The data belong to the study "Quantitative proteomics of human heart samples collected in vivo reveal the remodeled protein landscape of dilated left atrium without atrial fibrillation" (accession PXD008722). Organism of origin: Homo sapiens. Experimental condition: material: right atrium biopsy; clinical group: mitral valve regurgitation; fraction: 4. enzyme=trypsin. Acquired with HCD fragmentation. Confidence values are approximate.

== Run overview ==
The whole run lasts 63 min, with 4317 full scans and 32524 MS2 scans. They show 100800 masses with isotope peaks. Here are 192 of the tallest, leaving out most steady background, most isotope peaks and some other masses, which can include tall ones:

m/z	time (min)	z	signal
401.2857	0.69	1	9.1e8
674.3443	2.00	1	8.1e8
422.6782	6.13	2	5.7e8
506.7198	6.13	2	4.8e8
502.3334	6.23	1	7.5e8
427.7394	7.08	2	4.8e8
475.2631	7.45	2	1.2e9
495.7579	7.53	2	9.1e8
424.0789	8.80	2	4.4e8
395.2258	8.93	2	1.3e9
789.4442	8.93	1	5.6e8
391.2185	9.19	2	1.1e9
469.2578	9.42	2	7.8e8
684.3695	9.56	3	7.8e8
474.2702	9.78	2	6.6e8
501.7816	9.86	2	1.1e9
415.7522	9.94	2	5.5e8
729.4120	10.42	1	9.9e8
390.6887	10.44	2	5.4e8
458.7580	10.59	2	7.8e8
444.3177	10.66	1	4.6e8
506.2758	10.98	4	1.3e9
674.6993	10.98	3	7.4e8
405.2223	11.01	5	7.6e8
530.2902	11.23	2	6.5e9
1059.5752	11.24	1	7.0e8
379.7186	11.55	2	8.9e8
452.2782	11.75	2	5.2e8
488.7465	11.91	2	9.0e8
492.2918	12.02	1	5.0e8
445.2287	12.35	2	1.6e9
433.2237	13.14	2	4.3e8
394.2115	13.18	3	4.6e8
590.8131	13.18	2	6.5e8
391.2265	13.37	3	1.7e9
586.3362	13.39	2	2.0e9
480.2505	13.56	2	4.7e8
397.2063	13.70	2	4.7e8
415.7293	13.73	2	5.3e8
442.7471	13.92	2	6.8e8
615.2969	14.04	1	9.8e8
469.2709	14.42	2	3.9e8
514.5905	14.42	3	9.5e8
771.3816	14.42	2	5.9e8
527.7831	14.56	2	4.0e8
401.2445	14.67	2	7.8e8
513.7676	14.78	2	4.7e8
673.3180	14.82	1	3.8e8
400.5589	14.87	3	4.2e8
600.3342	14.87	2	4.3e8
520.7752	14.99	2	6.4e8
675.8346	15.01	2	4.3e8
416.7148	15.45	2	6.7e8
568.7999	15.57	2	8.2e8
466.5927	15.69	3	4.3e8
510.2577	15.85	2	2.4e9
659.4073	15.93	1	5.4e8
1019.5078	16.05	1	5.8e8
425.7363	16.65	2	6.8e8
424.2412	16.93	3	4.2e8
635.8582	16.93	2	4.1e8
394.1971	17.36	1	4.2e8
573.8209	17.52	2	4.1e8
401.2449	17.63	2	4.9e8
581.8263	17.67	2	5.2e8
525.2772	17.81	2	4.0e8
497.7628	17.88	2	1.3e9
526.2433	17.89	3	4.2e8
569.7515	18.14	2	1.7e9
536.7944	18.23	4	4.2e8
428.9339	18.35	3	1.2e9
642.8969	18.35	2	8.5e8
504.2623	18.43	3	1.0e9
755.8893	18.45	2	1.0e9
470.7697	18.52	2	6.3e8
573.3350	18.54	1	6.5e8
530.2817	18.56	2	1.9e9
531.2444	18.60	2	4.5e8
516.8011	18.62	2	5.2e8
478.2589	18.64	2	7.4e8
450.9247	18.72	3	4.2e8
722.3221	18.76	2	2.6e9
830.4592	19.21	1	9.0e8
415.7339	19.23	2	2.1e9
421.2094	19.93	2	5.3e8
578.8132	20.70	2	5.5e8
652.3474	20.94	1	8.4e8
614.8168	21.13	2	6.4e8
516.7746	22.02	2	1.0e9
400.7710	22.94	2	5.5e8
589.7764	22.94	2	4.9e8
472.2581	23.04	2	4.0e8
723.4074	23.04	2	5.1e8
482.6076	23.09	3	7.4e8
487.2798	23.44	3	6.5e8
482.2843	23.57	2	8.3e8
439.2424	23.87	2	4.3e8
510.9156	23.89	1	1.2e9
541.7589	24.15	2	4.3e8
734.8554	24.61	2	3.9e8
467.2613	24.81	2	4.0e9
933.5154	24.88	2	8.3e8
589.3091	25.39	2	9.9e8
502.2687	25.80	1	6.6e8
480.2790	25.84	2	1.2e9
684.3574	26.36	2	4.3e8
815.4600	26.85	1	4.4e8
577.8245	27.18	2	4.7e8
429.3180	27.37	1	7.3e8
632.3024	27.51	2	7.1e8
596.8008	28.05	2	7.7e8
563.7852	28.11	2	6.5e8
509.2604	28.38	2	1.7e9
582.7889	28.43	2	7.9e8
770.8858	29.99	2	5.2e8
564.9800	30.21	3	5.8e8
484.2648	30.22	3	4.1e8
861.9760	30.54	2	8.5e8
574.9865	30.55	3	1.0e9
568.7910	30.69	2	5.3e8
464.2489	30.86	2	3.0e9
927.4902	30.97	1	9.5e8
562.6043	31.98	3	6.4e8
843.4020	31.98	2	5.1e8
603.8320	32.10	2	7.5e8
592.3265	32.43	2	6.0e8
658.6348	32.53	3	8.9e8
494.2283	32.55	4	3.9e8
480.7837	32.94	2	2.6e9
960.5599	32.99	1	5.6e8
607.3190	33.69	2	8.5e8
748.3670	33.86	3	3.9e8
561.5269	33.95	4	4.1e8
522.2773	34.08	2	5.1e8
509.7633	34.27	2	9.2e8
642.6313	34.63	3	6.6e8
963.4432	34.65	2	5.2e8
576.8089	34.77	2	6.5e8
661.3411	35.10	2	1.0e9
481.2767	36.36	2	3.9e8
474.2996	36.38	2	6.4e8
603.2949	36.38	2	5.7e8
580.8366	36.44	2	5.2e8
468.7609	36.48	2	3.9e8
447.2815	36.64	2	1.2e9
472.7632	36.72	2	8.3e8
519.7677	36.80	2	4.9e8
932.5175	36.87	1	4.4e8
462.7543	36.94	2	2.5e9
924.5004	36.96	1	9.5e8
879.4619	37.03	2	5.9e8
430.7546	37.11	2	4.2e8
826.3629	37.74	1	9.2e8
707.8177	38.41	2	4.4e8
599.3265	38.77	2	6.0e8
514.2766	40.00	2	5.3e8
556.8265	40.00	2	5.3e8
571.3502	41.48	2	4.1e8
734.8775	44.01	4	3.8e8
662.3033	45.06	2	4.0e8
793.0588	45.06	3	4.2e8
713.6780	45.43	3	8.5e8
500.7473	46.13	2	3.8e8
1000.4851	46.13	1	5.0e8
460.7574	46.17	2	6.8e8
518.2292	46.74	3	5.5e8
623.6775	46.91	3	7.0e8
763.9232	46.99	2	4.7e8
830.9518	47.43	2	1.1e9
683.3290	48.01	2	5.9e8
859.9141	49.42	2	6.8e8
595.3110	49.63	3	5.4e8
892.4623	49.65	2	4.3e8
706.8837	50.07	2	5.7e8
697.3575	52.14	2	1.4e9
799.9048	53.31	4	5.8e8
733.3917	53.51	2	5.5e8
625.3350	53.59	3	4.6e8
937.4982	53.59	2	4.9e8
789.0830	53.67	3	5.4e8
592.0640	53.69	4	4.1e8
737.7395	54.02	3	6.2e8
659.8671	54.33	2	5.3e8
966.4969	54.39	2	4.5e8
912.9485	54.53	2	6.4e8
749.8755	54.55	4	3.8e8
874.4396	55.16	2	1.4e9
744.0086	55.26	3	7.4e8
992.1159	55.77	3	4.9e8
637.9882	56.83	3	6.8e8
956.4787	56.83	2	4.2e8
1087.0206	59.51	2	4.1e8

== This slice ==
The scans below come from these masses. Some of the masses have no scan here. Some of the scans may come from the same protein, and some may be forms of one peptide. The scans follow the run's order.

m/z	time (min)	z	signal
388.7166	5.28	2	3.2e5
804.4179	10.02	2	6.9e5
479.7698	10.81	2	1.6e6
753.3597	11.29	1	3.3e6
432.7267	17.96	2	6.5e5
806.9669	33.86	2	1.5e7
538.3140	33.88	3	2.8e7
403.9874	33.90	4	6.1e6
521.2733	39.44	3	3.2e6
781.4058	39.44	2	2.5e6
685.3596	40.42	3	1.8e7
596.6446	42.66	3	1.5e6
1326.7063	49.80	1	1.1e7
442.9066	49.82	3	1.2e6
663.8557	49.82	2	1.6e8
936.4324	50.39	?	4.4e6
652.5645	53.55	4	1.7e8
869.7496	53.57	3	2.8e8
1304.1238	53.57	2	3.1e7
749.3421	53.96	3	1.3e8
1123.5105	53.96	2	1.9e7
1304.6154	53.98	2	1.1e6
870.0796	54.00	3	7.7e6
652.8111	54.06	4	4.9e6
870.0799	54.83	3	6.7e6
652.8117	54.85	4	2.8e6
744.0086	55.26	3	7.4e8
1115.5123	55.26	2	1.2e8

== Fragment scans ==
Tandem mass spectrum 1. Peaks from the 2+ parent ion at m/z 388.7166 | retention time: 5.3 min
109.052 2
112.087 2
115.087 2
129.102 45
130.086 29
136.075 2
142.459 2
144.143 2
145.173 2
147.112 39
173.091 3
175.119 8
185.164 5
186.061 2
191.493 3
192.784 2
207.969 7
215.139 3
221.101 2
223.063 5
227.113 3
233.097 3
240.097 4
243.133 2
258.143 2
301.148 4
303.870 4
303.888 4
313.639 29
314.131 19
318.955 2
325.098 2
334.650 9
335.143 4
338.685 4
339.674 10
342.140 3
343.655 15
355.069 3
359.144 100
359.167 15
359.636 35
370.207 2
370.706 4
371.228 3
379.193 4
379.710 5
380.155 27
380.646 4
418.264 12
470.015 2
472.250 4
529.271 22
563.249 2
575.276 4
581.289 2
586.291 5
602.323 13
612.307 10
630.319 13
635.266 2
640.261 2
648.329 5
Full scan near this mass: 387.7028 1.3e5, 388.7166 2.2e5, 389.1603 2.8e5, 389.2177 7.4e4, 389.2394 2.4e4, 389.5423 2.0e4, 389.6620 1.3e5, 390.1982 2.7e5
Best hit: SRDIGTK [0.80]; or another sequence or form [0.20]
Source protein: Myosin-7 (MYH7, P12883), if the peptide is right
Peaks accounted for: 112.09 imm(R-NH3), 129.10 y(1)-H2O+, 130.09 y(1)-NH3+, 147.11 y(1)+, 227.11 b(2)-NH3+, 258.14 y(5)-H2O++, 342.14 b(3)-NH3+, 359.17 b(3)+, 379.71 precursor-H2O++, 418.26 y(4)+, 472.25 b(4)+, 529.27 b(5)+, 602.32 a(6)+, 612.31 b(6)-H2O+, 630.32 b(6)+

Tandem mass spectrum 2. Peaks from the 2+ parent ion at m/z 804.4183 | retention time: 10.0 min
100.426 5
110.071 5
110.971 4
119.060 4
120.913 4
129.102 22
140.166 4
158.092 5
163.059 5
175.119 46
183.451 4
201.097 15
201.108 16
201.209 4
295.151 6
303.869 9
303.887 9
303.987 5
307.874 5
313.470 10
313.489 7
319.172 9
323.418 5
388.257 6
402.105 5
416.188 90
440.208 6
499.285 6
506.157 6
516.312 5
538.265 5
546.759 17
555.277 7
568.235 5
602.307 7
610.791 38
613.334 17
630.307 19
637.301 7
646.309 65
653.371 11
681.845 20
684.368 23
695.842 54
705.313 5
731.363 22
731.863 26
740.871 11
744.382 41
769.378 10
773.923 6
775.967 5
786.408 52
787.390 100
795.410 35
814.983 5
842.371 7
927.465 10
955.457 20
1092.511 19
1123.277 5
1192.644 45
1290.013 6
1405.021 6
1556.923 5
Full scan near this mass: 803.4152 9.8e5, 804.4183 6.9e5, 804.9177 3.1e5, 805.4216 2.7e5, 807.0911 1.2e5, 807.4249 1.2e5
Best hit: RGSN(+0.98)TTSHLHQAVAK [0.90]
Source protein: Cytochrome b-c1 complex subunit 2, mitochondrial (UQCRC2, P22695)
Peaks accounted for: 110.07 imm(H), 129.10 y(1)-H2O+, 388.26 y(4)+, 416.19 b(4)+, 499.29 y(5)-NH3+, 516.31 y(5)+, 546.76 b(10)++, 610.79 b(11)++, 637.30 b(12)-H2O++, 646.31 b(12)++, 653.37 y(6)+, 695.84 b(13)++, 705.31 b(7)+, 731.36 b(14)++, 731.86 b(14)++ isotope, 795.41 precursor-H2O++, 842.37 b(8)+, 927.47 a(9)+, 955.46 b(9)+, 1092.51 b(10)+, 1192.64 y(11)+

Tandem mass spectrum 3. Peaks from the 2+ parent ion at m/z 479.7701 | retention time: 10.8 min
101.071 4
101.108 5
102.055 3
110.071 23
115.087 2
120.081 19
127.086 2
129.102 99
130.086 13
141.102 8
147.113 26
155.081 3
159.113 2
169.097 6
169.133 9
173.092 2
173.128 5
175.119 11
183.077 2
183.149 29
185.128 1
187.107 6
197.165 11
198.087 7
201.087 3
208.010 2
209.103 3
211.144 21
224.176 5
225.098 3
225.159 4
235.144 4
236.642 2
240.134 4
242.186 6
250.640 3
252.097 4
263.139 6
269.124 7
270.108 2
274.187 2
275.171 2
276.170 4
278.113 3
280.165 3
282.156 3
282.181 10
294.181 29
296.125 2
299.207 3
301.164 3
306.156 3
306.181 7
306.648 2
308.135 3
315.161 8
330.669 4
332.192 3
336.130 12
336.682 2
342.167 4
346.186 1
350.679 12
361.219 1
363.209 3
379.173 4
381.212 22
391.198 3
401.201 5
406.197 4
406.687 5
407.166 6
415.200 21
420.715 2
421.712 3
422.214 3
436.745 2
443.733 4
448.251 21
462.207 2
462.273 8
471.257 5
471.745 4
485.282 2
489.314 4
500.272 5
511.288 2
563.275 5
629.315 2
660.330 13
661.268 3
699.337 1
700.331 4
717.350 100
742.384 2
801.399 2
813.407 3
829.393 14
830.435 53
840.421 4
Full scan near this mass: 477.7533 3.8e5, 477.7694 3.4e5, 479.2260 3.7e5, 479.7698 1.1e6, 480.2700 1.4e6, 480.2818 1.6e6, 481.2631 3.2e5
Best hit: KLGPDSSVR [0.99]
Source protein: E3 ubiquitin-protein ligase HECTD1 (HECTD1, Q9ULT8)
Peaks accounted for: 101.11 a(1)+, 175.12 y(1)+, 224.18 b(2)-H2O+, 225.16 b(2)-NH3+, 242.19 b(2)+, 270.11 int(GPD), 274.19 y(2)+, 282.18 b(3)-NH3+, 299.21 b(3)+, 330.67 y(6)++, 361.22 y(3)+, 448.25 y(4)+, 471.26 precursor-NH3++, 511.29 b(5)+, 563.28 y(5)+, 660.33 y(6)+, 699.34 y(7)-H2O+, 700.33 y(7)-NH3+, 717.35 y(7)+, 813.41 y(8)-NH3+, 830.44 y(8)+

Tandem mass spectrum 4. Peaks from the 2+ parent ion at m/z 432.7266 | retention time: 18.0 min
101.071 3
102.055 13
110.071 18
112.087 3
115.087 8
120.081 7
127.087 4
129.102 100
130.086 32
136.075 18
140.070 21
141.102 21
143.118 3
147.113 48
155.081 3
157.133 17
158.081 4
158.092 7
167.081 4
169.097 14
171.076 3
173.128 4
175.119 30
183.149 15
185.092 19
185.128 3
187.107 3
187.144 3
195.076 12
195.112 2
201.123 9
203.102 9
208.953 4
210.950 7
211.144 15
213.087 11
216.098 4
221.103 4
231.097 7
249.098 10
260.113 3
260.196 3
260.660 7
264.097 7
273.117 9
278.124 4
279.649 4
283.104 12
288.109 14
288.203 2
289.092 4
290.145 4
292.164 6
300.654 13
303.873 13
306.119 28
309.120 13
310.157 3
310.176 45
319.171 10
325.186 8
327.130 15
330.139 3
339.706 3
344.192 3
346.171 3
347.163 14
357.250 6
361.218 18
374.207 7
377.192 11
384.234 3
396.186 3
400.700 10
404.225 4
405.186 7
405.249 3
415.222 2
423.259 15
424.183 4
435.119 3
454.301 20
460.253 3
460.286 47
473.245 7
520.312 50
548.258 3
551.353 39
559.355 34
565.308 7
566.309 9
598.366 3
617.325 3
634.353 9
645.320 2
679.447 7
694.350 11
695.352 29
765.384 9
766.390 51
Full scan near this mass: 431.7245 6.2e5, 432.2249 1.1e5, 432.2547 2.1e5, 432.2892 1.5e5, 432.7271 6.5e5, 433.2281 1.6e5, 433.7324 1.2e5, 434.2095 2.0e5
Best hit: ETNPLYK [0.85]; or another sequence or form [0.15]
Source protein: Elongator complex protein 4 (ELP4, Q96EB1)
Peaks accounted for: 102.06 a(1)+, 129.10 y(1)-H2O+, 130.09 y(1)-NH3+, 136.08 imm(Y), 147.11 y(1)+, 203.10 a(2)+, 213.09 b(2)-H2O+, 231.10 b(2)+, 260.66 y(4)++, 292.16 y(2)-H2O+, 310.18 y(2)+, 325.19 int(NPL), 327.13 b(3)-H2O+, 374.21 int(PLY), 405.25 y(3)-H2O+, 423.26 y(3)+, 424.18 b(4)-H2O+, 520.31 y(4)+, 617.33 y(5)-NH3+, 634.35 y(5)+

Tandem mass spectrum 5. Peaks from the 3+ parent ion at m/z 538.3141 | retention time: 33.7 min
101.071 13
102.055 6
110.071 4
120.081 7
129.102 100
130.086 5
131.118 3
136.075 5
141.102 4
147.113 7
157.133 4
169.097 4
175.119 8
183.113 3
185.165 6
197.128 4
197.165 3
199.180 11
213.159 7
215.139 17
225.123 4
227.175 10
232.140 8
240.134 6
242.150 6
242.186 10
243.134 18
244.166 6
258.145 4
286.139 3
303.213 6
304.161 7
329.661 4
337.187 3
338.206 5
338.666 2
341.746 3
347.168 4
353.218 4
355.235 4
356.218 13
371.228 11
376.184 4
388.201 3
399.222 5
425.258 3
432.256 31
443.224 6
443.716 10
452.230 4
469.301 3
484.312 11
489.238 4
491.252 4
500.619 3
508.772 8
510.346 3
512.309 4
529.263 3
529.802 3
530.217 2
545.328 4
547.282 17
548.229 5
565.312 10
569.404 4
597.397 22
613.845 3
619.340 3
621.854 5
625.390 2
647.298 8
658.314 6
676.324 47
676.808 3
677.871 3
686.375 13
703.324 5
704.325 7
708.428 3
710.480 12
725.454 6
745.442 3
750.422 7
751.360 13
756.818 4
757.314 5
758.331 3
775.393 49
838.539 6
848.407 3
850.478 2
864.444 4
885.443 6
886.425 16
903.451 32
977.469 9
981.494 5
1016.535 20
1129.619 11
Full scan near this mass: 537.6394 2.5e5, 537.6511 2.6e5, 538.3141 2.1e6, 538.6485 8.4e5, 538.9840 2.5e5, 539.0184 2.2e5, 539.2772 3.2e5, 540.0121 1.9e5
Best hit: LKEILLQVEDERK [0.99]
Source protein: Myosin-11 (MYH11, P35749)
Peaks accounted for: 101.07 imm(Q), 102.06 imm(E), 129.10 y(1)-H2O+, 130.09 y(1)-NH3+, 147.11 y(1)+, 199.18 int(IL-CO), 215.14 int(EI-CO), 225.12 int(EI-H2O), 227.18 int(IL), 240.13 int(KE-H2O), 242.15 int(LQ), 242.19 b(2)+, 243.13 int(EI), 258.15 int(KE), 303.21 y(2)+, 329.66 y(5)-H2O++, 338.21 int(EIL-H2O), 338.67 y(5)++, 353.22 b(3)-H2O+, 355.24 int(LLQ), 356.22 int(EIL), 371.23 b(3)+, 388.20 y(6)++, 432.26 y(3)+, 443.22 y(7)-H2O++, 443.72 y(7)-NH3++, 452.23 y(7)++, 469.30 int(EILL), 484.31 b(4)+, 500.62 y(12)+++, 508.77 y(8)++, 530.22 int(EDER), 547.28 y(4)+, 565.31 y(9)++, 569.40 a(5)+, 597.40 b(5)+, 621.85 y(10)++, 658.31 y(5)-H2O+, 676.32 y(5)+, 686.38 y(11)++, 710.48 b(6)+, 750.42 y(12)++, 775.39 y(6)+, 838.54 b(7)+, 885.44 y(7)-H2O+, 886.43 y(7)-NH3+, 903.45 y(7)+, 1016.54 y(8)+, 1129.62 y(9)+

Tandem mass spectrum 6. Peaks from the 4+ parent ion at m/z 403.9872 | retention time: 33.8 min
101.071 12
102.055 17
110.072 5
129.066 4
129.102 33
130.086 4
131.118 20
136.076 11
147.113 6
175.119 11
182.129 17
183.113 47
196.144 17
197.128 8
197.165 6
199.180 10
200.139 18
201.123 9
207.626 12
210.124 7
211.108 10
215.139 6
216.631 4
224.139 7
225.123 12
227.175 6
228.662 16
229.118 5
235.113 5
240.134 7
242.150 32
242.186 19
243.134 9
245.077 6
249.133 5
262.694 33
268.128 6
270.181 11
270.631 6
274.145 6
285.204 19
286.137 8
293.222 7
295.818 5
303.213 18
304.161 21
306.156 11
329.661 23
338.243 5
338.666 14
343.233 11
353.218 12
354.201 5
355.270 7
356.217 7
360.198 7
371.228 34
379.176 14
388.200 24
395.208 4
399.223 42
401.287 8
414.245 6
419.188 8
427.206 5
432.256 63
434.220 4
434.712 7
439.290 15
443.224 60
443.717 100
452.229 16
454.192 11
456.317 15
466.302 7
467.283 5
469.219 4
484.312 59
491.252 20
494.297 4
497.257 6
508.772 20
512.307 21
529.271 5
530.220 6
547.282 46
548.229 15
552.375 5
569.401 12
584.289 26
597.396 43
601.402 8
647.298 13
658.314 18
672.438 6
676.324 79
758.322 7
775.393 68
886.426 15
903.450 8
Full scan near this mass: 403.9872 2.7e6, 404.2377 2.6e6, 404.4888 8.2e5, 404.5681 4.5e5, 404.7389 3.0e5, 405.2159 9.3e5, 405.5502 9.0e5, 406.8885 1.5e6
The same neutral mass as scan 5, in a different charge state and at about the same time. Shared peaks include scan 5's y(4)+, y(5)+, y(5)++, y(6)+, y(6)++, y(7)+, y(7)++ and y(8)++.
Best hit: LKEILLQVEDERK [0.99]
Source protein: Myosin-11 (MYH11, P35749)
Peaks accounted for: 101.07 imm(Q), 102.06 imm(E), 129.10 y(1)-H2O+, 130.09 y(1)-NH3+, 147.11 y(1)+, 199.18 int(IL-CO), 201.12 int(VE-CO), 207.63 y(3)-H2O++, 211.11 int(VE-H2O), 215.14 int(EI-CO), 216.63 y(3)++, 225.12 int(EI-H2O), 227.18 int(IL), 229.12 int(VE), 242.15 int(LQ), 242.19 b(2)+, 243.13 int(EI), 245.08 int(ED), 274.15 y(4)++, 285.20 y(2)-H2O+, 303.21 y(2)+, 329.66 y(5)-H2O++, 338.67 y(5)++, 343.23 a(3)+, 353.22 b(3)-H2O+, 354.20 b(3)-NH3+, 356.22 int(EIL), 371.23 b(3)+, 388.20 y(6)++, 414.25 y(3)-H2O+, 432.26 y(3)+, 443.22 y(7)-H2O++, 443.72 y(7)-NH3++, 452.23 y(7)++, 456.32 a(4)+, 466.30 b(4)-H2O+, 467.28 b(4)-NH3+, 484.31 b(4)+, 508.77 y(8)++, 529.27 y(4)-H2O+, 530.22 int(EDER), 547.28 y(4)+, 569.40 a(5)+, 597.40 b(5)+, 658.31 y(5)-H2O+, 676.32 y(5)+, 775.39 y(6)+, 886.43 y(7)-NH3+, 903.45 y(7)+

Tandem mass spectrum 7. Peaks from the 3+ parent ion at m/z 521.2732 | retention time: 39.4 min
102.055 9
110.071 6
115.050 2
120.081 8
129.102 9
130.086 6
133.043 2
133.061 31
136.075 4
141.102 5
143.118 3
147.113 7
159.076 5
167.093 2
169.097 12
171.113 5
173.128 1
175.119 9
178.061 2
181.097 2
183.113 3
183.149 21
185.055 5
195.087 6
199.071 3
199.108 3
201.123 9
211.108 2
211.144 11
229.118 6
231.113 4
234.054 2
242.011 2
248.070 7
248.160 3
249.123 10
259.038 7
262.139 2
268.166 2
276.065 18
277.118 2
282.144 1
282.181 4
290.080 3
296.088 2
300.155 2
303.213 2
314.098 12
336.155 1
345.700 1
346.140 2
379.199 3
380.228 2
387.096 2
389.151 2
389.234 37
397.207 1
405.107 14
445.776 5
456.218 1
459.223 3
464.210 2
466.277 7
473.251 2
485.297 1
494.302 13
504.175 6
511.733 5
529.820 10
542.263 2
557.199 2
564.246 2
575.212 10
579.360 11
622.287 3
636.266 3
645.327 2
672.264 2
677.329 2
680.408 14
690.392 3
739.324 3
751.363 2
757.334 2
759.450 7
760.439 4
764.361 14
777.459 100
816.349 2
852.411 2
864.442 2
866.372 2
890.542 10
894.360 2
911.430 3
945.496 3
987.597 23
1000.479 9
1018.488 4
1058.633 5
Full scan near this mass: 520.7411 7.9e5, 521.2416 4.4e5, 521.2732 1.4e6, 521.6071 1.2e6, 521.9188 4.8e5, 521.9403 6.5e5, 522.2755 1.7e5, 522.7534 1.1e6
Best hit: DC(+57.02)EVAPLPTIYKR [0.99]
Source protein: Tripartite motif-containing protein 54 (TRIM54, Q9BYV2)
Peaks accounted for: 102.06 imm(E), 133.04 imm(C(cam)), 136.08 imm(Y), 141.10 int(AP-CO), 143.12 int(VA-CO), 169.10 int(AP), 171.11 int(VA), 175.12 y(1)+, 181.10 int(PT-H2O), 183.15 int(PL-CO), 199.11 int(PT), 201.12 int(EV-CO), 211.11 int(EV-H2O), 211.14 int(PL), 229.12 int(EV), 248.07 a(2)+, 268.17 int(VAP), 276.07 b(2)+, 282.14 int(EVA-H2O), 282.18 int(APL), 290.08 int(C(+57.02)E), 300.16 int(EVA), 303.21 y(2)+, 380.23 y(6)-H2O++, 387.10 b(3)-H2O+, 389.15 int(C(+57.02)EV), 389.23 y(6)++, 397.21 int(EVAP), 405.11 b(3)+, 445.78 y(7)++, 466.28 y(3)+, 485.30 y(8)-H2O++, 494.30 y(8)++, 504.18 b(4)+, 529.82 y(9)++, 557.20 b(5)-H2O+, 575.21 b(5)+, 579.36 y(4)+, 672.26 b(6)+, 680.41 y(5)+, 759.45 y(6)-H2O+, 760.44 y(6)-NH3+, 777.46 y(6)+, 890.54 y(7)+, 987.60 y(8)+, 1058.63 y(9)+

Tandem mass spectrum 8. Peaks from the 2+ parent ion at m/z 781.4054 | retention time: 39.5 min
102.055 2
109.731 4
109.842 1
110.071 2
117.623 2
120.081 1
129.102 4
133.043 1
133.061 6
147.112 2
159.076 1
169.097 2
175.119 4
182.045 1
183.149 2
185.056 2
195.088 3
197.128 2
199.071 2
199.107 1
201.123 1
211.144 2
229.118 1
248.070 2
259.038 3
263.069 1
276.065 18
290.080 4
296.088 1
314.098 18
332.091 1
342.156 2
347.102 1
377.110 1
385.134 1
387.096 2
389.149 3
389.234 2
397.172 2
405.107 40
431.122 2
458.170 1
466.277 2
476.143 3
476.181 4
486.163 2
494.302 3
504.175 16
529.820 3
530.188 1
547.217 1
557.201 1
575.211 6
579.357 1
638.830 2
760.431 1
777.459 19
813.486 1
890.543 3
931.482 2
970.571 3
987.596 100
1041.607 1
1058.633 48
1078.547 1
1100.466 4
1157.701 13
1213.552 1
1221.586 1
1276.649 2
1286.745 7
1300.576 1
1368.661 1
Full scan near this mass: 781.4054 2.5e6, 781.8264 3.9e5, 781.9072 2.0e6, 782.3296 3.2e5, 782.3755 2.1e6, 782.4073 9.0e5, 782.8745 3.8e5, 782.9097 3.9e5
The same neutral mass as scan 7, at another charge and at about the same time. The peaks in common include that scan's y(4)+, y(6)+, y(6)++, y(7)+, y(8)+, y(8)++, y(9)+ and y(9)++.
Best hit: DC(+57.02)EVAPLPTIYKR [0.99]
Source protein: Tripartite motif-containing protein 54 (TRIM54, Q9BYV2)
Peaks accounted for: 102.06 imm(E), 133.04 imm(C(cam)), 169.10 int(AP), 175.12 y(1)+, 183.15 int(PL-CO), 199.11 int(PT), 201.12 int(EV-CO), 211.14 int(PL), 229.12 int(EV), 248.07 a(2)+, 276.07 b(2)+, 290.08 int(C(+57.02)E), 377.11 a(3)+, 387.10 b(3)-H2O+, 389.15 int(C(+57.02)EV), 389.23 y(6)++, 405.11 b(3)+, 466.28 y(3)+, 476.18 a(4)+, 486.16 b(4)-H2O+, 494.30 y(8)++, 504.18 b(4)+, 529.82 y(9)++, 547.22 a(5)+, 557.20 b(5)-H2O+, 575.21 b(5)+, 579.36 y(4)+, 760.43 y(6)-NH3+, 777.46 y(6)+, 890.54 y(7)+, 970.57 y(8)-NH3+, 987.60 y(8)+, 1041.61 y(9)-NH3+, 1058.63 y(9)+, 1157.70 y(10)+, 1286.75 y(11)+

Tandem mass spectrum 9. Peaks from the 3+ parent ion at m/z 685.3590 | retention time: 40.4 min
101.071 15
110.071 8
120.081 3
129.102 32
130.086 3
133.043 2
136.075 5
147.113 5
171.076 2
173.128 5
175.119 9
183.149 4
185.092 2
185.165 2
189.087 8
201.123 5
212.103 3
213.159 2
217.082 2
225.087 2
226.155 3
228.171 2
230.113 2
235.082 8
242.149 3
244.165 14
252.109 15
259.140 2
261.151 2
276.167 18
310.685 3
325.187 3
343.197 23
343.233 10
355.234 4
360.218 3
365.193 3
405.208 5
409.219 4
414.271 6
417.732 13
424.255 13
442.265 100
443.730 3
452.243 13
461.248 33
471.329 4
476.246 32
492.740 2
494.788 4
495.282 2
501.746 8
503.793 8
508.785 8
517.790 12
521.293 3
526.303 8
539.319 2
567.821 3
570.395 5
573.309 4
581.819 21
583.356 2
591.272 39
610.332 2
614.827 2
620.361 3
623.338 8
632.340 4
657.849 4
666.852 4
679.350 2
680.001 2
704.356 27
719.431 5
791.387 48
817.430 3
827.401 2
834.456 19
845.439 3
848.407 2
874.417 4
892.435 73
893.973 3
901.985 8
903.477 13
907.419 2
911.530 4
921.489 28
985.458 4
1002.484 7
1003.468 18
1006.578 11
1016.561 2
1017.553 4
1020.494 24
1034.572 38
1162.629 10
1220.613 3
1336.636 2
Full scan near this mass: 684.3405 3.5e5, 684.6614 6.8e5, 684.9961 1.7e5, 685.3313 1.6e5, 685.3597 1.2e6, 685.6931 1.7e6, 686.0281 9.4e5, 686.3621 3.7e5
Best hit: NHLRVVDSLQTSLDAETR [0.99]
Source protein: Myosin-7 (MYH7, P12883)
Peaks accounted for: 101.07 imm(Q), 110.07 imm(H), 171.08 int(TS-H2O), 173.13 int(SL-CO), 175.12 y(1)+, 189.09 int(TS), 201.12 int(SL), 230.11 y(4)-NH3++, 235.08 b(2)-NH3+, 242.15 int(LQ), 252.11 b(2)+, 259.14 y(2)-NH3+, 261.15 b(4)++, 276.17 y(2)+, 310.69 b(5)++, 325.19 int(LQT-H2O), 343.20 int(LQT), 360.22 b(6)++, 365.19 b(3)+, 405.21 y(3)+, 409.22 b(7)-NH3++, 417.73 b(7)++, 452.24 b(8)-H2O++, 461.25 b(8)++, 476.25 y(4)+, 501.75 y(9)-H2O++, 508.79 b(9)-H2O++, 517.79 b(9)++, 521.29 b(4)+, 573.31 b(10)-NH3++, 581.82 b(10)++, 591.27 y(5)+, 620.36 b(5)+, 623.34 b(11)-H2O++, 632.34 b(11)++, 666.85 b(12)-H2O++, 679.35 precursor-H2O+++, 704.36 y(6)+, 719.43 b(6)+, 791.39 y(7)+, 817.43 b(7)-NH3+, 834.46 b(7)+, 845.44 y(15)++, 874.42 y(8)-H2O+, 892.44 y(8)+, 901.99 y(16)++, 903.48 b(8)-H2O+, 921.49 b(8)+, 1002.48 y(9)-H2O+, 1003.47 y(9)-NH3+, 1006.58 a(9)+, 1016.56 b(9)-H2O+, 1017.55 b(9)-NH3+, 1020.49 y(9)+, 1034.57 b(9)+, 1162.63 b(10)+, 1220.61 y(11)+

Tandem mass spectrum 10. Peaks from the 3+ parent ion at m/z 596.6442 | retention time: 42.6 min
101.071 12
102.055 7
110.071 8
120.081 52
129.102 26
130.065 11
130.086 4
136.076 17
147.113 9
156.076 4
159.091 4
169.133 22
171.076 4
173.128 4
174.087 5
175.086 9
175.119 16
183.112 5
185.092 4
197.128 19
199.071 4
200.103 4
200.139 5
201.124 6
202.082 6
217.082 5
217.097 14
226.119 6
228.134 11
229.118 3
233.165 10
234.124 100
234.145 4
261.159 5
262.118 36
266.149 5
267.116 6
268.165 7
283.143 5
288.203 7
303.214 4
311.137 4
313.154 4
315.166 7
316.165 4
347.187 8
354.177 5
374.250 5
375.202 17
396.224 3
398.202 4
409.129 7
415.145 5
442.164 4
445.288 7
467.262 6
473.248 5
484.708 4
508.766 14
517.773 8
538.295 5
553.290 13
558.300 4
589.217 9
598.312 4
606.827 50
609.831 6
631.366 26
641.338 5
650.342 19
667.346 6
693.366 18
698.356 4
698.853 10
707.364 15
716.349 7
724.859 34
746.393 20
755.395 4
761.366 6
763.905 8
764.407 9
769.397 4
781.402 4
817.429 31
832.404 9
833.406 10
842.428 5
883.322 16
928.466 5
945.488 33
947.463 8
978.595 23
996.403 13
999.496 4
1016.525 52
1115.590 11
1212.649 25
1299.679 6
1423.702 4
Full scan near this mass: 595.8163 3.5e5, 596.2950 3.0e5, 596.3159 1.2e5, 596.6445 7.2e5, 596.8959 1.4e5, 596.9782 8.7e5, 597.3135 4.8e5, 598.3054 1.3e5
Best hit: NFINSPVAQADWAAKR [0.99]
Source protein: Myosin-11 (MYH11, P35749)
Peaks accounted for: 101.07 imm(Q), 120.08 imm(F), 159.09 imm(W), 169.13 int(PV-CO), 174.09 int(NS-CO), 175.12 y(1)+, 185.09 int(SP), 197.13 int(PV), 200.10 int(AQ), 200.14 int(AK), 202.08 int(NS), 228.13 int(IN), 233.17 int(FI-CO), 234.12 a(2)+, 261.16 int(FI), 262.12 b(2)+, 268.17 int(PVA), 303.21 y(2)+, 315.17 int(INS), 374.25 y(3)+, 375.20 b(3)+, 396.22 int(PVAQ), 398.20 int(NSPV), 445.29 y(4)+, 467.26 int(PVAQA), 473.25 y(8)++, 508.77 y(9)++, 558.30 y(10)++, 598.31 y(11)-NH3++, 606.83 y(11)++, 631.37 y(5)+, 641.34 y(12)-H2O++, 650.34 y(12)++, 698.36 y(13)-H2O++, 698.85 y(13)-NH3++, 707.36 y(13)++, 746.39 y(6)+, 755.40 y(14)-NH3++, 763.91 y(14)++, 764.41 y(14)++ isotope, 817.43 y(7)+, 928.47 y(8)-NH3+, 945.49 y(8)+, 999.50 y(9)-NH3+, 1016.53 y(9)+, 1115.59 y(10)+, 1212.65 y(11)+, 1299.68 y(12)+

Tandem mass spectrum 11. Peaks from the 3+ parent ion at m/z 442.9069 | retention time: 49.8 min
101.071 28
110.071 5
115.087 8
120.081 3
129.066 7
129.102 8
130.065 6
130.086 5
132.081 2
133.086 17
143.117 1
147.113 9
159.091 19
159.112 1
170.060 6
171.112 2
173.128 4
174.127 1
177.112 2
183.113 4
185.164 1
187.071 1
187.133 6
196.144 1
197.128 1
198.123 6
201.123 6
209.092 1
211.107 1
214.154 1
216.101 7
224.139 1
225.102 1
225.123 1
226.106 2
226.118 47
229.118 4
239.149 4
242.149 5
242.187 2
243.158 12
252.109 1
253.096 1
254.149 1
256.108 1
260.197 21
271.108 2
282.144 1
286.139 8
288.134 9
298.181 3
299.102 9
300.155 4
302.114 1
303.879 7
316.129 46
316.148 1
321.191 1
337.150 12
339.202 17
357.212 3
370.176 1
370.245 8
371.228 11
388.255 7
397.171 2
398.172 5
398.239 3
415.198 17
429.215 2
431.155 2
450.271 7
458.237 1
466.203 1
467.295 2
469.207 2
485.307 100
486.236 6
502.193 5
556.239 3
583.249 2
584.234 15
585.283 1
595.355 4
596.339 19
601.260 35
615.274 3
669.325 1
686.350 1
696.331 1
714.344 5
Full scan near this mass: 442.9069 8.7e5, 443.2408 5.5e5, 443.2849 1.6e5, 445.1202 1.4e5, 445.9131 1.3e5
Best hit: WEVADLQPQLK [0.99]
Source protein: Cytochrome b-c1 complex subunit 2, mitochondrial (UQCRC2, P22695)
Peaks accounted for: 101.07 imm(Q), 129.10 y(1)-H2O+, 130.09 y(1)-NH3+, 143.12 int(VA-CO), 147.11 y(1)+, 159.09 imm(W), 171.11 int(VA), 187.07 int(AD), 198.12 int(QP-CO), 201.12 int(EV-CO), 211.11 int(EV-H2O), 214.15 int(LQ-CO), 226.12 int(QP), 229.12 int(EV), 242.15 int(LQ), 242.19 y(2)-H2O+, 243.16 y(4)++, 260.20 y(2)+, 282.14 int(EVA-H2O), 286.14 int(VAD), 288.13 a(2)+, 300.16 int(EVA), 316.13 b(2)+, 339.20 int(LQP), 370.25 y(3)-H2O+, 371.23 y(3)-NH3+, 388.26 y(3)+, 415.20 b(3)+, 458.24 a(4)+, 467.30 y(4)-H2O+, 485.31 y(4)+, 486.24 b(4)+, 583.25 b(5)-H2O+, 596.34 y(5)-NH3+, 601.26 b(5)+, 686.35 a(6)+, 696.33 b(6)-H2O+, 714.34 b(6)+

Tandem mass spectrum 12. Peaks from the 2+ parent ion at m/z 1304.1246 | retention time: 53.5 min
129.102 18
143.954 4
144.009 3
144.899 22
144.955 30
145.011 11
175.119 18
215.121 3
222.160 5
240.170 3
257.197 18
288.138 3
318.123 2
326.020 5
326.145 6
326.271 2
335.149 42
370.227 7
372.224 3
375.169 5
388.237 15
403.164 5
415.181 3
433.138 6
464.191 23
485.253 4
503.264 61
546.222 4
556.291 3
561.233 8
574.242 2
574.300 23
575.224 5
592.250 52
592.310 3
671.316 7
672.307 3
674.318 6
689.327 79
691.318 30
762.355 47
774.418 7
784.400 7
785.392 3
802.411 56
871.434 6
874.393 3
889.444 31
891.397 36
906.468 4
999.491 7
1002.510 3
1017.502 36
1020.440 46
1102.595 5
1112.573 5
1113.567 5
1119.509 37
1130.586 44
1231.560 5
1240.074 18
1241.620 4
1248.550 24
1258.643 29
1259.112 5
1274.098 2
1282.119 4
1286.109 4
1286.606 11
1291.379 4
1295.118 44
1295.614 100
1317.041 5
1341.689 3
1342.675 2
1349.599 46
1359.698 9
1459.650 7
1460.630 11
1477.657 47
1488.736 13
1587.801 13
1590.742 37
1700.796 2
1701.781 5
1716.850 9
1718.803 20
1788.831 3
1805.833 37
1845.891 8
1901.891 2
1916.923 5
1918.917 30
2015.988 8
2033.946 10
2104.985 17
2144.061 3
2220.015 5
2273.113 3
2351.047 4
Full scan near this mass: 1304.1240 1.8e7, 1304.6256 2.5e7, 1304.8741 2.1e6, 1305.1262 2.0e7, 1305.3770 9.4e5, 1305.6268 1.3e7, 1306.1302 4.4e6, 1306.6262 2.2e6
Best hit: KKMDADLSQLQTEVEEAVQEC(+57.02)R [0.99]
Source protein: Myosin-7 (MYH7, P12883)
Peaks accounted for: 175.12 y(1)+, 240.17 b(2)-NH3+, 257.20 b(2)+, 318.12 y(2)-NH3+, 335.15 y(2)+, 370.23 b(3)-H2O+, 375.17 int(KMD), 388.24 b(3)+, 415.18 int(DADL), 433.14 int(MDAD), 464.19 y(3)+, 485.25 b(4)-H2O+, 503.26 b(4)+, 556.29 b(5)-H2O+, 574.24 y(4)-H2O+, 574.30 b(5)+, 575.22 y(4)-NH3+, 592.25 y(4)+, 671.32 b(6)-H2O+, 672.31 b(6)-NH3+, 689.33 b(6)+, 691.32 y(5)+, 762.36 y(6)+, 774.42 a(7)+, 784.40 b(7)-H2O+, 785.39 b(7)-NH3+, 802.41 b(7)+, 871.43 b(8)-H2O+, 889.44 b(8)+, 891.40 y(7)+, 999.49 b(9)-H2O+, 1017.50 b(9)+, 1020.44 y(8)+, 1102.60 a(10)+, 1112.57 b(10)-H2O+, 1113.57 b(10)-NH3+, 1119.51 y(9)+, 1130.59 b(10)+, 1231.56 y(21)-NH3++, 1240.07 y(21)++, 1241.62 b(11)-NH3+, 1248.55 y(10)+, 1258.64 b(11)+, 1295.12 precursor-H2O++, 1295.61 precursor-NH3++, 1341.69 b(12)-H2O+, 1342.68 b(12)-NH3+, 1349.60 y(11)+, 1359.70 b(12)+, 1459.65 y(12)-H2O+, 1460.63 y(12)-NH3+, 1477.66 y(12)+, 1488.74 b(13)+, 1587.80 b(14)+, 1590.74 y(13)+, 1700.80 y(14)-H2O+, 1701.78 y(14)-NH3+, 1716.85 b(15)+, 1718.80 y(14)+, 1805.83 y(15)+, 1845.89 b(16)+, 1901.89 y(16)-NH3+, 1916.92 b(17)+, 1918.92 y(16)+, 2015.99 b(18)+, 2033.95 y(17)+, 2104.99 y(18)+, 2144.06 b(19)+, 2220.02 y(19)+, 2273.11 b(20)+, 2351.05 y(20)+

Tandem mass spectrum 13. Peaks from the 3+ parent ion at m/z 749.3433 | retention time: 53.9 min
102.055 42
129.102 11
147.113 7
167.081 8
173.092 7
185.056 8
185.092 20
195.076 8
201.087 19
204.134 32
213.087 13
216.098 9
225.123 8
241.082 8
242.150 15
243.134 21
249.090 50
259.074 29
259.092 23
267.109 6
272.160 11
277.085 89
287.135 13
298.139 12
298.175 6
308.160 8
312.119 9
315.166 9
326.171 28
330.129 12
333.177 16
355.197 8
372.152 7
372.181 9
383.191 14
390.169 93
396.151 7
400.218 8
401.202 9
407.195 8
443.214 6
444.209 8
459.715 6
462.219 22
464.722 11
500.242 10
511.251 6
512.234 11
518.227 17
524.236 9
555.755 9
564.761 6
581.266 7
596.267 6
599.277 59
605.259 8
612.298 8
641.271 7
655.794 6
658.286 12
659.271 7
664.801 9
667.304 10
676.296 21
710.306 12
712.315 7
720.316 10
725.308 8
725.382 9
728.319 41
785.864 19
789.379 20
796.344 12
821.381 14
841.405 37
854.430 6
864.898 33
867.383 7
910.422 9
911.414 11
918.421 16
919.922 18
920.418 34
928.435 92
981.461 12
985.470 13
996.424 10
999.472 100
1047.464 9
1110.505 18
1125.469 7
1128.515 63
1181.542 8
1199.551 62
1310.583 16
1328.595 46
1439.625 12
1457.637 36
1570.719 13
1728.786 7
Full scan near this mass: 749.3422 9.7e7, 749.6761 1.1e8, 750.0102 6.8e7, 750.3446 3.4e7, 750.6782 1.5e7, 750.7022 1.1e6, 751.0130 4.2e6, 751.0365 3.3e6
Best hit: M(+15.99)ELQSALEEAEASLEHEEGK [0.99]
Source protein: Myosin-7 (MYH7, P12883)
Peaks accounted for: 102.06 imm(E), 129.10 y(1)-H2O+, 147.11 y(1)+, 173.09 int(EA-CO), 201.09 int(EA), 204.13 y(2)+, 213.09 b(2)-CH4SO+, 216.10 int(QS), 225.12 int(EL-H2O), 241.08 int(EE-H2O), 242.15 int(LQ), 243.13 int(EL), 249.09 a(2)+, 259.07 b(2)-H2O+, 259.09 int(EE), 267.11 int(EH), 272.16 int(SAL), 277.09 b(2)+, 287.14 int(QSA), 312.12 int(EEA-H2O), 315.17 y(3)-H2O+, 326.17 b(3)-CH4SO+, 330.13 int(EEA), 333.18 y(3)+, 390.17 b(3)+, 396.15 int(EHE), 400.22 int(LQSA), 401.20 int(SALE), 443.21 int(ALEE), 444.21 y(4)-H2O+, 462.22 y(4)+, 464.72 y(8)++, 500.24 y(9)++, 518.23 b(4)+, 555.76 y(10)-H2O++, 564.76 y(10)++, 581.27 y(5)-H2O+, 599.28 y(5)+, 605.26 b(5)+, 612.30 b(6)-CH4SO+, 655.79 y(12)-H2O++, 658.29 b(6)-H2O+, 659.27 b(6)-NH3+, 664.80 y(12)++, 676.30 b(6)+, 710.31 y(6)-H2O+, 720.32 y(13)-H2O++, 725.38 b(7)-CH4SO+, 728.32 y(6)+, 785.86 y(14)++, 789.38 b(7)+, 821.38 y(15)++, 841.41 y(7)+, 854.43 b(8)-CH4SO+, 864.90 y(16)++, 910.42 y(8)-H2O+, 911.41 y(8)-NH3+, 918.42 b(8)+, 919.92 y(17)-H2O++, 920.42 y(17)-NH3++, 928.44 y(8)+, 981.46 y(9)-H2O+, 985.47 y(18)++, 999.47 y(9)+, 1047.46 b(9)+, 1110.51 y(10)-H2O+, 1128.52 y(10)+, 1181.54 y(11)-H2O+, 1199.55 y(11)+, 1310.58 y(12)-H2O+, 1328.60 y(12)+, 1439.63 y(13)-H2O+, 1457.64 y(13)+, 1570.72 y(14)+, 1728.79 y(16)+

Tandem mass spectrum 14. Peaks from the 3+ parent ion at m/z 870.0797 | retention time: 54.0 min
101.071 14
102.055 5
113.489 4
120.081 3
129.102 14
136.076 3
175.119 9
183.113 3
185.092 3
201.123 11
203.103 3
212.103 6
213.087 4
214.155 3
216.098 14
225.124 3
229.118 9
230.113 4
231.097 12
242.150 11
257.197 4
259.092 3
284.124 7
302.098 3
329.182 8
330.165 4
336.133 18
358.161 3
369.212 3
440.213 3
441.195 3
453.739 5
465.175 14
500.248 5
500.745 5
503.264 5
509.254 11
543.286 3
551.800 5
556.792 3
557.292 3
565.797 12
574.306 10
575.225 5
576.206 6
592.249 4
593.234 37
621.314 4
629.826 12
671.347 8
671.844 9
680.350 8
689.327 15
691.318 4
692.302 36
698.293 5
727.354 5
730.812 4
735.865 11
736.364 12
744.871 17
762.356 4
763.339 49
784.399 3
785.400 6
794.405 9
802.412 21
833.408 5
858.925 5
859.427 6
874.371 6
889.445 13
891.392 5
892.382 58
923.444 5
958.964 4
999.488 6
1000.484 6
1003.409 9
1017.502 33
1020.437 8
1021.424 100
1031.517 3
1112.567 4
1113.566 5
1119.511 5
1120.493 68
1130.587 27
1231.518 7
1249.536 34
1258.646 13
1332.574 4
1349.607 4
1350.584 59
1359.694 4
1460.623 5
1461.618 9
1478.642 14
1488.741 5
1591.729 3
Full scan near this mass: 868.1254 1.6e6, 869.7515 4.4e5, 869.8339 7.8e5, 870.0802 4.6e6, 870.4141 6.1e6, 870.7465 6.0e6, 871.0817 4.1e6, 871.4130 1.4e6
Relative to scan 12, this peptide measures about 0.98 Da heavier. Recurring here: that scan's b(7)+, b(8)+, b(9)+, b(10)+, b(11)+, b(12)+, b(13)+ and y(1)+. Shifted by that mass: scan 12's y(4)+ to 593.23, y(5)+ to 692.30, y(6)+ to 763.34, y(7)+ to 892.38, y(8)+ to 1021.42.
Best hit: KKMDADLSQLQTEVEEAVQ(+0.98)EC(+57.02)R [0.85]; or another sequence or form [0.15]
Source protein: Myosin-7 (MYH7, P12883)
Peaks accounted for: 101.07 imm(Q), 102.06 imm(E), 129.10 b(2)++, 175.12 y(1)+, 183.11 int(LS-H2O), 201.12 int(LS), 203.10 int(TE-CO), 212.10 int(QT-H2O), 213.09 int(TE-H2O), 214.16 int(QL-CO), 216.10 int(SQ), 229.12 int(DL), 230.11 int(QT), 231.10 int(TE), 242.15 int(QL), 257.20 b(2)+, 259.09 int(EE), 302.10 int(DAD), 329.18 int(LSQ), 330.17 int(TEV), 358.16 int(EVE), 500.25 b(9)-H2O++, 500.75 b(9)-NH3++, 503.26 b(4)+, 509.25 b(9)++, 556.79 b(10)-H2O++, 557.29 b(10)-H2O++ isotope, 565.80 b(10)++, 574.31 b(5)+, 575.23 y(4)-H2O+, 576.21 y(4)-NH3+, 593.23 y(4)+, 621.31 b(11)-NH3++, 629.83 b(11)++, 671.35 b(12)-H2O++, 671.84 b(12)-H2O++ isotope, 680.35 b(12)++, 689.33 b(6)+, 692.30 y(5)+, 735.87 b(13)-H2O++, 736.36 b(13)-NH3++, 744.87 b(13)++, 763.34 y(6)+, 784.40 b(7)-H2O+, 794.41 b(14)++, 802.41 b(7)+, 858.93 b(15)++, 859.43 b(15)++ isotope, 874.37 y(7)-H2O+, 889.45 b(8)+, 892.38 y(7)+, 923.44 b(16)++, 958.96 b(17)++, 999.49 b(9)-H2O+, 1000.48 b(9)-NH3+, 1003.41 y(8)-H2O+, 1017.50 b(9)+, 1021.42 y(8)+, 1112.57 b(10)-H2O+, 1113.57 b(10)-NH3+, 1120.49 y(9)+, 1130.59 b(10)+, 1231.52 y(10)-H2O+, 1249.54 y(10)+, 1258.65 b(11)+, 1332.57 y(11)-H2O+, 1350.58 y(11)+, 1359.69 b(12)+, 1460.62 y(12)-H2O+, 1461.62 y(12)-NH3+, 1478.64 y(12)+, 1488.74 b(13)+, 1591.73 y(13)+

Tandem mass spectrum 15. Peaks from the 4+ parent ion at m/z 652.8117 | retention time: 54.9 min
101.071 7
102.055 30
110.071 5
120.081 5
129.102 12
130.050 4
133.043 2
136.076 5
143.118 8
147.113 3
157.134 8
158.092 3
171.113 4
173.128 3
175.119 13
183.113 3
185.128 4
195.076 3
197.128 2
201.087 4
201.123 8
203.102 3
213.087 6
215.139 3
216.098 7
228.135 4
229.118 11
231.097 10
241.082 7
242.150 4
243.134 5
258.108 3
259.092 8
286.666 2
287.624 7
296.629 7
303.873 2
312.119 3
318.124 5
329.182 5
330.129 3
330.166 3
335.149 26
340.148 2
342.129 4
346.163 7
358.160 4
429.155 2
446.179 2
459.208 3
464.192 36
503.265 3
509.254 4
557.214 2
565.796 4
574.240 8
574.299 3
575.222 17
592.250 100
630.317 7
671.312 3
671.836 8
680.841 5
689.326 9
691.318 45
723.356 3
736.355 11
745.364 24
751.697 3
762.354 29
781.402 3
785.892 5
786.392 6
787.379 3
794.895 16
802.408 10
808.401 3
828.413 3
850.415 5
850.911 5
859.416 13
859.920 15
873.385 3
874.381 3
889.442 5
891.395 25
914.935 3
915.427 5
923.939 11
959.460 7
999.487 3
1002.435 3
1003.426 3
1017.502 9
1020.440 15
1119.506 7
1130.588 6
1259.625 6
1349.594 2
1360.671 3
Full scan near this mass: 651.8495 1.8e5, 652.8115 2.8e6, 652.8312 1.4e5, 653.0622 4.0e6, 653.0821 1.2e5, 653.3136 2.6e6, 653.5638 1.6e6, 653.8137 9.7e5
The same neutral mass as scan 14, in a different charge state. A modification may sit on another residue here, which would move the fragments between the two sites. Recurring here: scan 14's b(6)+, b(7)+, b(8)+, b(9)+, b(9)++, b(10)+, b(10)++ and y(1)+.
Best hit: KKMDADLSQLQ(+0.98)TEVEEAVQEC(+57.02)R [0.99]
Source protein: Myosin-7 (MYH7, P12883)
Peaks accounted for: 101.07 imm(Q), 102.06 imm(E), 129.10 b(2)++, 133.04 imm(C(cam)), 143.12 int(AV-CO), 158.09 y(1)-NH3+, 171.11 int(AV), 173.13 int(LS-CO), 175.12 y(1)+, 183.11 int(LS-H2O), 201.09 int(EA), 201.12 int(LS), 203.10 int(Q(+0.98)T-CO), 213.09 int(Q(+0.98)T-H2O), 215.14 int(LQ(+0.98)-CO), 216.10 int(SQ), 228.14 int(VQ), 229.12 int(DL), 231.10 int(Q(+0.98)T), 241.08 int(EE-H2O), 242.15 int(QL), 243.13 int(LQ(+0.98)), 258.11 int(QE), 259.09 int(EE), 287.62 y(4)-H2O++, 296.63 y(4)++, 312.12 int(EEA-H2O), 318.12 y(2)-NH3+, 329.18 int(LSQ), 330.13 int(EEA), 330.17 int(TEV), 335.15 y(2)+, 340.15 int(EVE-H2O), 346.16 y(5)++, 358.16 int(EVE), 446.18 y(3)-H2O+, 459.21 int(Q(+0.98)TEV), 464.19 y(3)+, 503.27 b(4)+, 509.25 b(9)++, 565.80 b(10)++, 574.24 y(4)-H2O+, 574.30 b(5)+, 575.22 y(4)-NH3+, 592.25 y(4)+, 630.32 b(11)++, 671.31 b(6)-H2O+, 671.84 b(12)-H2O++, 680.84 b(12)++, 689.33 b(6)+, 691.32 y(5)+, 736.36 b(13)-H2O++, 745.36 b(13)++, 762.35 y(6)+, 785.89 b(14)-H2O++, 786.39 b(14)-H2O++ isotope, 794.90 b(14)++, 802.41 b(7)+, 850.42 b(15)-H2O++, 850.91 b(15)-NH3++, 859.42 b(15)++, 859.92 b(15)++ isotope, 873.39 y(7)-H2O+, 874.38 y(7)-H2O+ isotope, 889.44 b(8)+, 891.40 y(7)+, 914.94 b(16)-H2O++, 915.43 b(16)-NH3++, 923.94 b(16)++, 959.46 b(17)++, 999.49 b(9)-H2O+, 1002.44 y(8)-H2O+, 1017.50 b(9)+, 1020.44 y(8)+, 1119.51 y(9)+, 1130.59 b(10)+, 1259.63 b(11)+, 1349.59 y(11)+, 1360.67 b(12)+

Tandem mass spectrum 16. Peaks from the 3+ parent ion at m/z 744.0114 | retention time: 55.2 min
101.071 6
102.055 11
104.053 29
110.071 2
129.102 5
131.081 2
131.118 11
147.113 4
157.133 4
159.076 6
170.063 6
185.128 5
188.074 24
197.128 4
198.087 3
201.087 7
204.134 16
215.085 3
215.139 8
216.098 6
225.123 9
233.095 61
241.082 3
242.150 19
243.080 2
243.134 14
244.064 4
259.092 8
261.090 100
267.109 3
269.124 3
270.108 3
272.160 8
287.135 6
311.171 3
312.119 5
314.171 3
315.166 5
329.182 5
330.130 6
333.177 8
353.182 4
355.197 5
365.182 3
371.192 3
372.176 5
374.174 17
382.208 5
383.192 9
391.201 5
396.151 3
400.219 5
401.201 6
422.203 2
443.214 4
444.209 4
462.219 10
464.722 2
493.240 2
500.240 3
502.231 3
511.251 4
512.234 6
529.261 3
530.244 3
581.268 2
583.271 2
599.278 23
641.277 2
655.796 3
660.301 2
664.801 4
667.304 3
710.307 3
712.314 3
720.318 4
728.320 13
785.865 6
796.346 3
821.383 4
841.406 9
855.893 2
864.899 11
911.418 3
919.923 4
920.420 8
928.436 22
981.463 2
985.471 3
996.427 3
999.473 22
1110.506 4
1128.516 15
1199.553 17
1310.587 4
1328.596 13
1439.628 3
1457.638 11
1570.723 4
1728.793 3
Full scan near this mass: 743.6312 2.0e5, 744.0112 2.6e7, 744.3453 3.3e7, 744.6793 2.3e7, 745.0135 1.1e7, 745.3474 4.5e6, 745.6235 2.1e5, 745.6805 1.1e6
Relative to scan 13, this peptide measures about 16.00 Da lighter. The peaks in common include scan 13's y(12)++, y(13)+, y(14)+, y(14)++, y(15)++, y(16)+, y(16)++ and y(18)++. Moved by the same mass: that scan's b(2)+ to 261.09, b(3)+ to 374.17, b(4)+ to 502.23, b(6)+ to 660.30.
Best hit: MELQSALEEAEASLEHEEGK [0.99]
Source protein: Myosin-7 (MYH7, P12883)
Peaks accounted for: 101.07 imm(Q), 102.06 imm(E), 104.05 imm(M), 110.07 imm(H), 129.10 y(1)-H2O+, 131.08 int(SA-CO), 147.11 y(1)+, 157.13 int(AL-CO), 159.08 int(SA), 185.13 int(AL), 198.09 int(QS-H2O), 201.09 int(EA), 204.13 y(2)+, 215.14 int(EL-CO), 216.10 int(QS), 225.12 int(EL-H2O), 233.10 a(2)+, 241.08 int(EE-H2O), 242.15 int(LQ), 243.08 b(2)-H2O+, 243.13 int(EL), 259.09 int(EE), 261.09 b(2)+, 267.11 int(EH), 269.12 int(QSA-H2O), 272.16 int(SAL), 287.14 int(QSA), 311.17 int(LQS-H2O), 312.12 int(EEA-H2O), 314.17 int(ALE), 315.17 y(3)-H2O+, 329.18 int(LQS), 330.13 int(EEA), 333.18 y(3)+, 353.18 int(ELQ-H2O), 371.19 int(ELQ), 372.18 int(LEE), 374.17 b(3)+, 396.15 int(EHE), 400.22 int(LQSA), 401.20 int(SALE), 443.21 int(ALEE), 444.21 y(4)-H2O+, 462.22 y(4)+, 464.72 y(8)++, 500.24 y(9)++, 502.23 b(4)+, 581.27 y(5)-H2O+, 599.28 y(5)+, 655.80 y(12)-H2O++, 660.30 b(6)+, 664.80 y(12)++, 710.31 y(6)-H2O+, 720.32 y(13)-H2O++, 728.32 y(6)+, 785.87 y(14)++, 821.38 y(15)++, 841.41 y(7)+, 855.89 y(16)-H2O++, 864.90 y(16)++, 911.42 y(8)-NH3+, 919.92 y(17)-H2O++, 920.42 y(17)-NH3++, 928.44 y(8)+, 981.46 y(9)-H2O+, 985.47 y(18)++, 999.47 y(9)+, 1110.51 y(10)-H2O+, 1128.52 y(10)+, 1199.55 y(11)+, 1310.59 y(12)-H2O+, 1328.60 y(12)+, 1439.63 y(13)-H2O+, 1457.64 y(13)+, 1570.72 y(14)+, 1728.79 y(16)+

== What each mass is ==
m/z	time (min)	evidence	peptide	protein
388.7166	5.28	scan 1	SRDIGTK (uncertain)	MYH7, if the peptide is right
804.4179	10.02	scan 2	RGSN(+0.98)TTSHLHQAVAK	UQCRC2
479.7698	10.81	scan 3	KLGPDSSVR	HECTD1
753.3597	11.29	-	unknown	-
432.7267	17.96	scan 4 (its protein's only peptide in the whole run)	ETNPLYK	ELP4 (rests on one peptide)
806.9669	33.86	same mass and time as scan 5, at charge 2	LKEILLQVEDERK	MYH11
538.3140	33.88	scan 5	LKEILLQVEDERK	MYH11
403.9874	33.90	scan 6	LKEILLQVEDERK	MYH11
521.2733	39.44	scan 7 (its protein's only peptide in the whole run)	DC(+57.02)EVAPLPTIYKR	TRIM54 (rests on one peptide)
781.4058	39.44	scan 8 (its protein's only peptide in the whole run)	DC(+57.02)EVAPLPTIYKR	TRIM54 (rests on one peptide)
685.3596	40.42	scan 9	NHLRVVDSLQTSLDAETR	MYH7
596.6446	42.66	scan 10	NFINSPVAQADWAAKR	MYH11
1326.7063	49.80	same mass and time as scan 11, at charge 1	WEVADLQPQLK	UQCRC2
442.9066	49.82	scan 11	WEVADLQPQLK	UQCRC2
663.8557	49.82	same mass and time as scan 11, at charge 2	WEVADLQPQLK	UQCRC2
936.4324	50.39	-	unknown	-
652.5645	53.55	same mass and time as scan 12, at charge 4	KKMDADLSQLQTEVEEAVQEC(+57.02)R	MYH7
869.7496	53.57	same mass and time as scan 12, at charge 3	KKMDADLSQLQTEVEEAVQEC(+57.02)R	MYH7
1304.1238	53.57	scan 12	KKMDADLSQLQTEVEEAVQEC(+57.02)R	MYH7
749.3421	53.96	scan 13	M(+15.99)ELQSALEEAEASLEHEEGK	MYH7
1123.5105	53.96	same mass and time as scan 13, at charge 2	M(+15.99)ELQSALEEAEASLEHEEGK	MYH7
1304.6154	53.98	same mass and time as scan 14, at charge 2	KKMDADLSQLQTEVEEAVQ(+0.98)EC(+57.02)R	MYH7
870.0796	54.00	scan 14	KKMDADLSQLQTEVEEAVQ(+0.98)EC(+57.02)R	MYH7
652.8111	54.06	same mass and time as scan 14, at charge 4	KKMDADLSQLQTEVEEAVQ(+0.98)EC(+57.02)R	MYH7
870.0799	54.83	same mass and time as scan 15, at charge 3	KKMDADLSQLQ(+0.98)TEVEEAVQEC(+57.02)R	MYH7
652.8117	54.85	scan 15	KKMDADLSQLQ(+0.98)TEVEEAVQEC(+57.02)R	MYH7
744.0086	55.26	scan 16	MELQSALEEAEASLEHEEGK	MYH7
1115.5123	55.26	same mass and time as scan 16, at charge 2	MELQSALEEAEASLEHEEGK	MYH7

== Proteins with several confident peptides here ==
- Scans 2 and 11: 2 peptides of Cytochrome b-c1 complex subunit 2, mitochondrial (UQCRC2, P22695). These scans cover residues 149-159 and 301-315 of its 453 residues.
- Scans 5, 6 and 10: 2 peptides of Myosin-11 (MYH11, P35749). These scans cover residues 19-34 and 1851-1863 of its 1972 residues.
- Scans 9, 12, 13, 14, 15 and 16: 3 peptides of Myosin-7 (MYH7, P12883). These scans cover residues 1538-1557, 1589-1606 and 1728-1749 of its 1935 residues. Scan 1 may belong here too.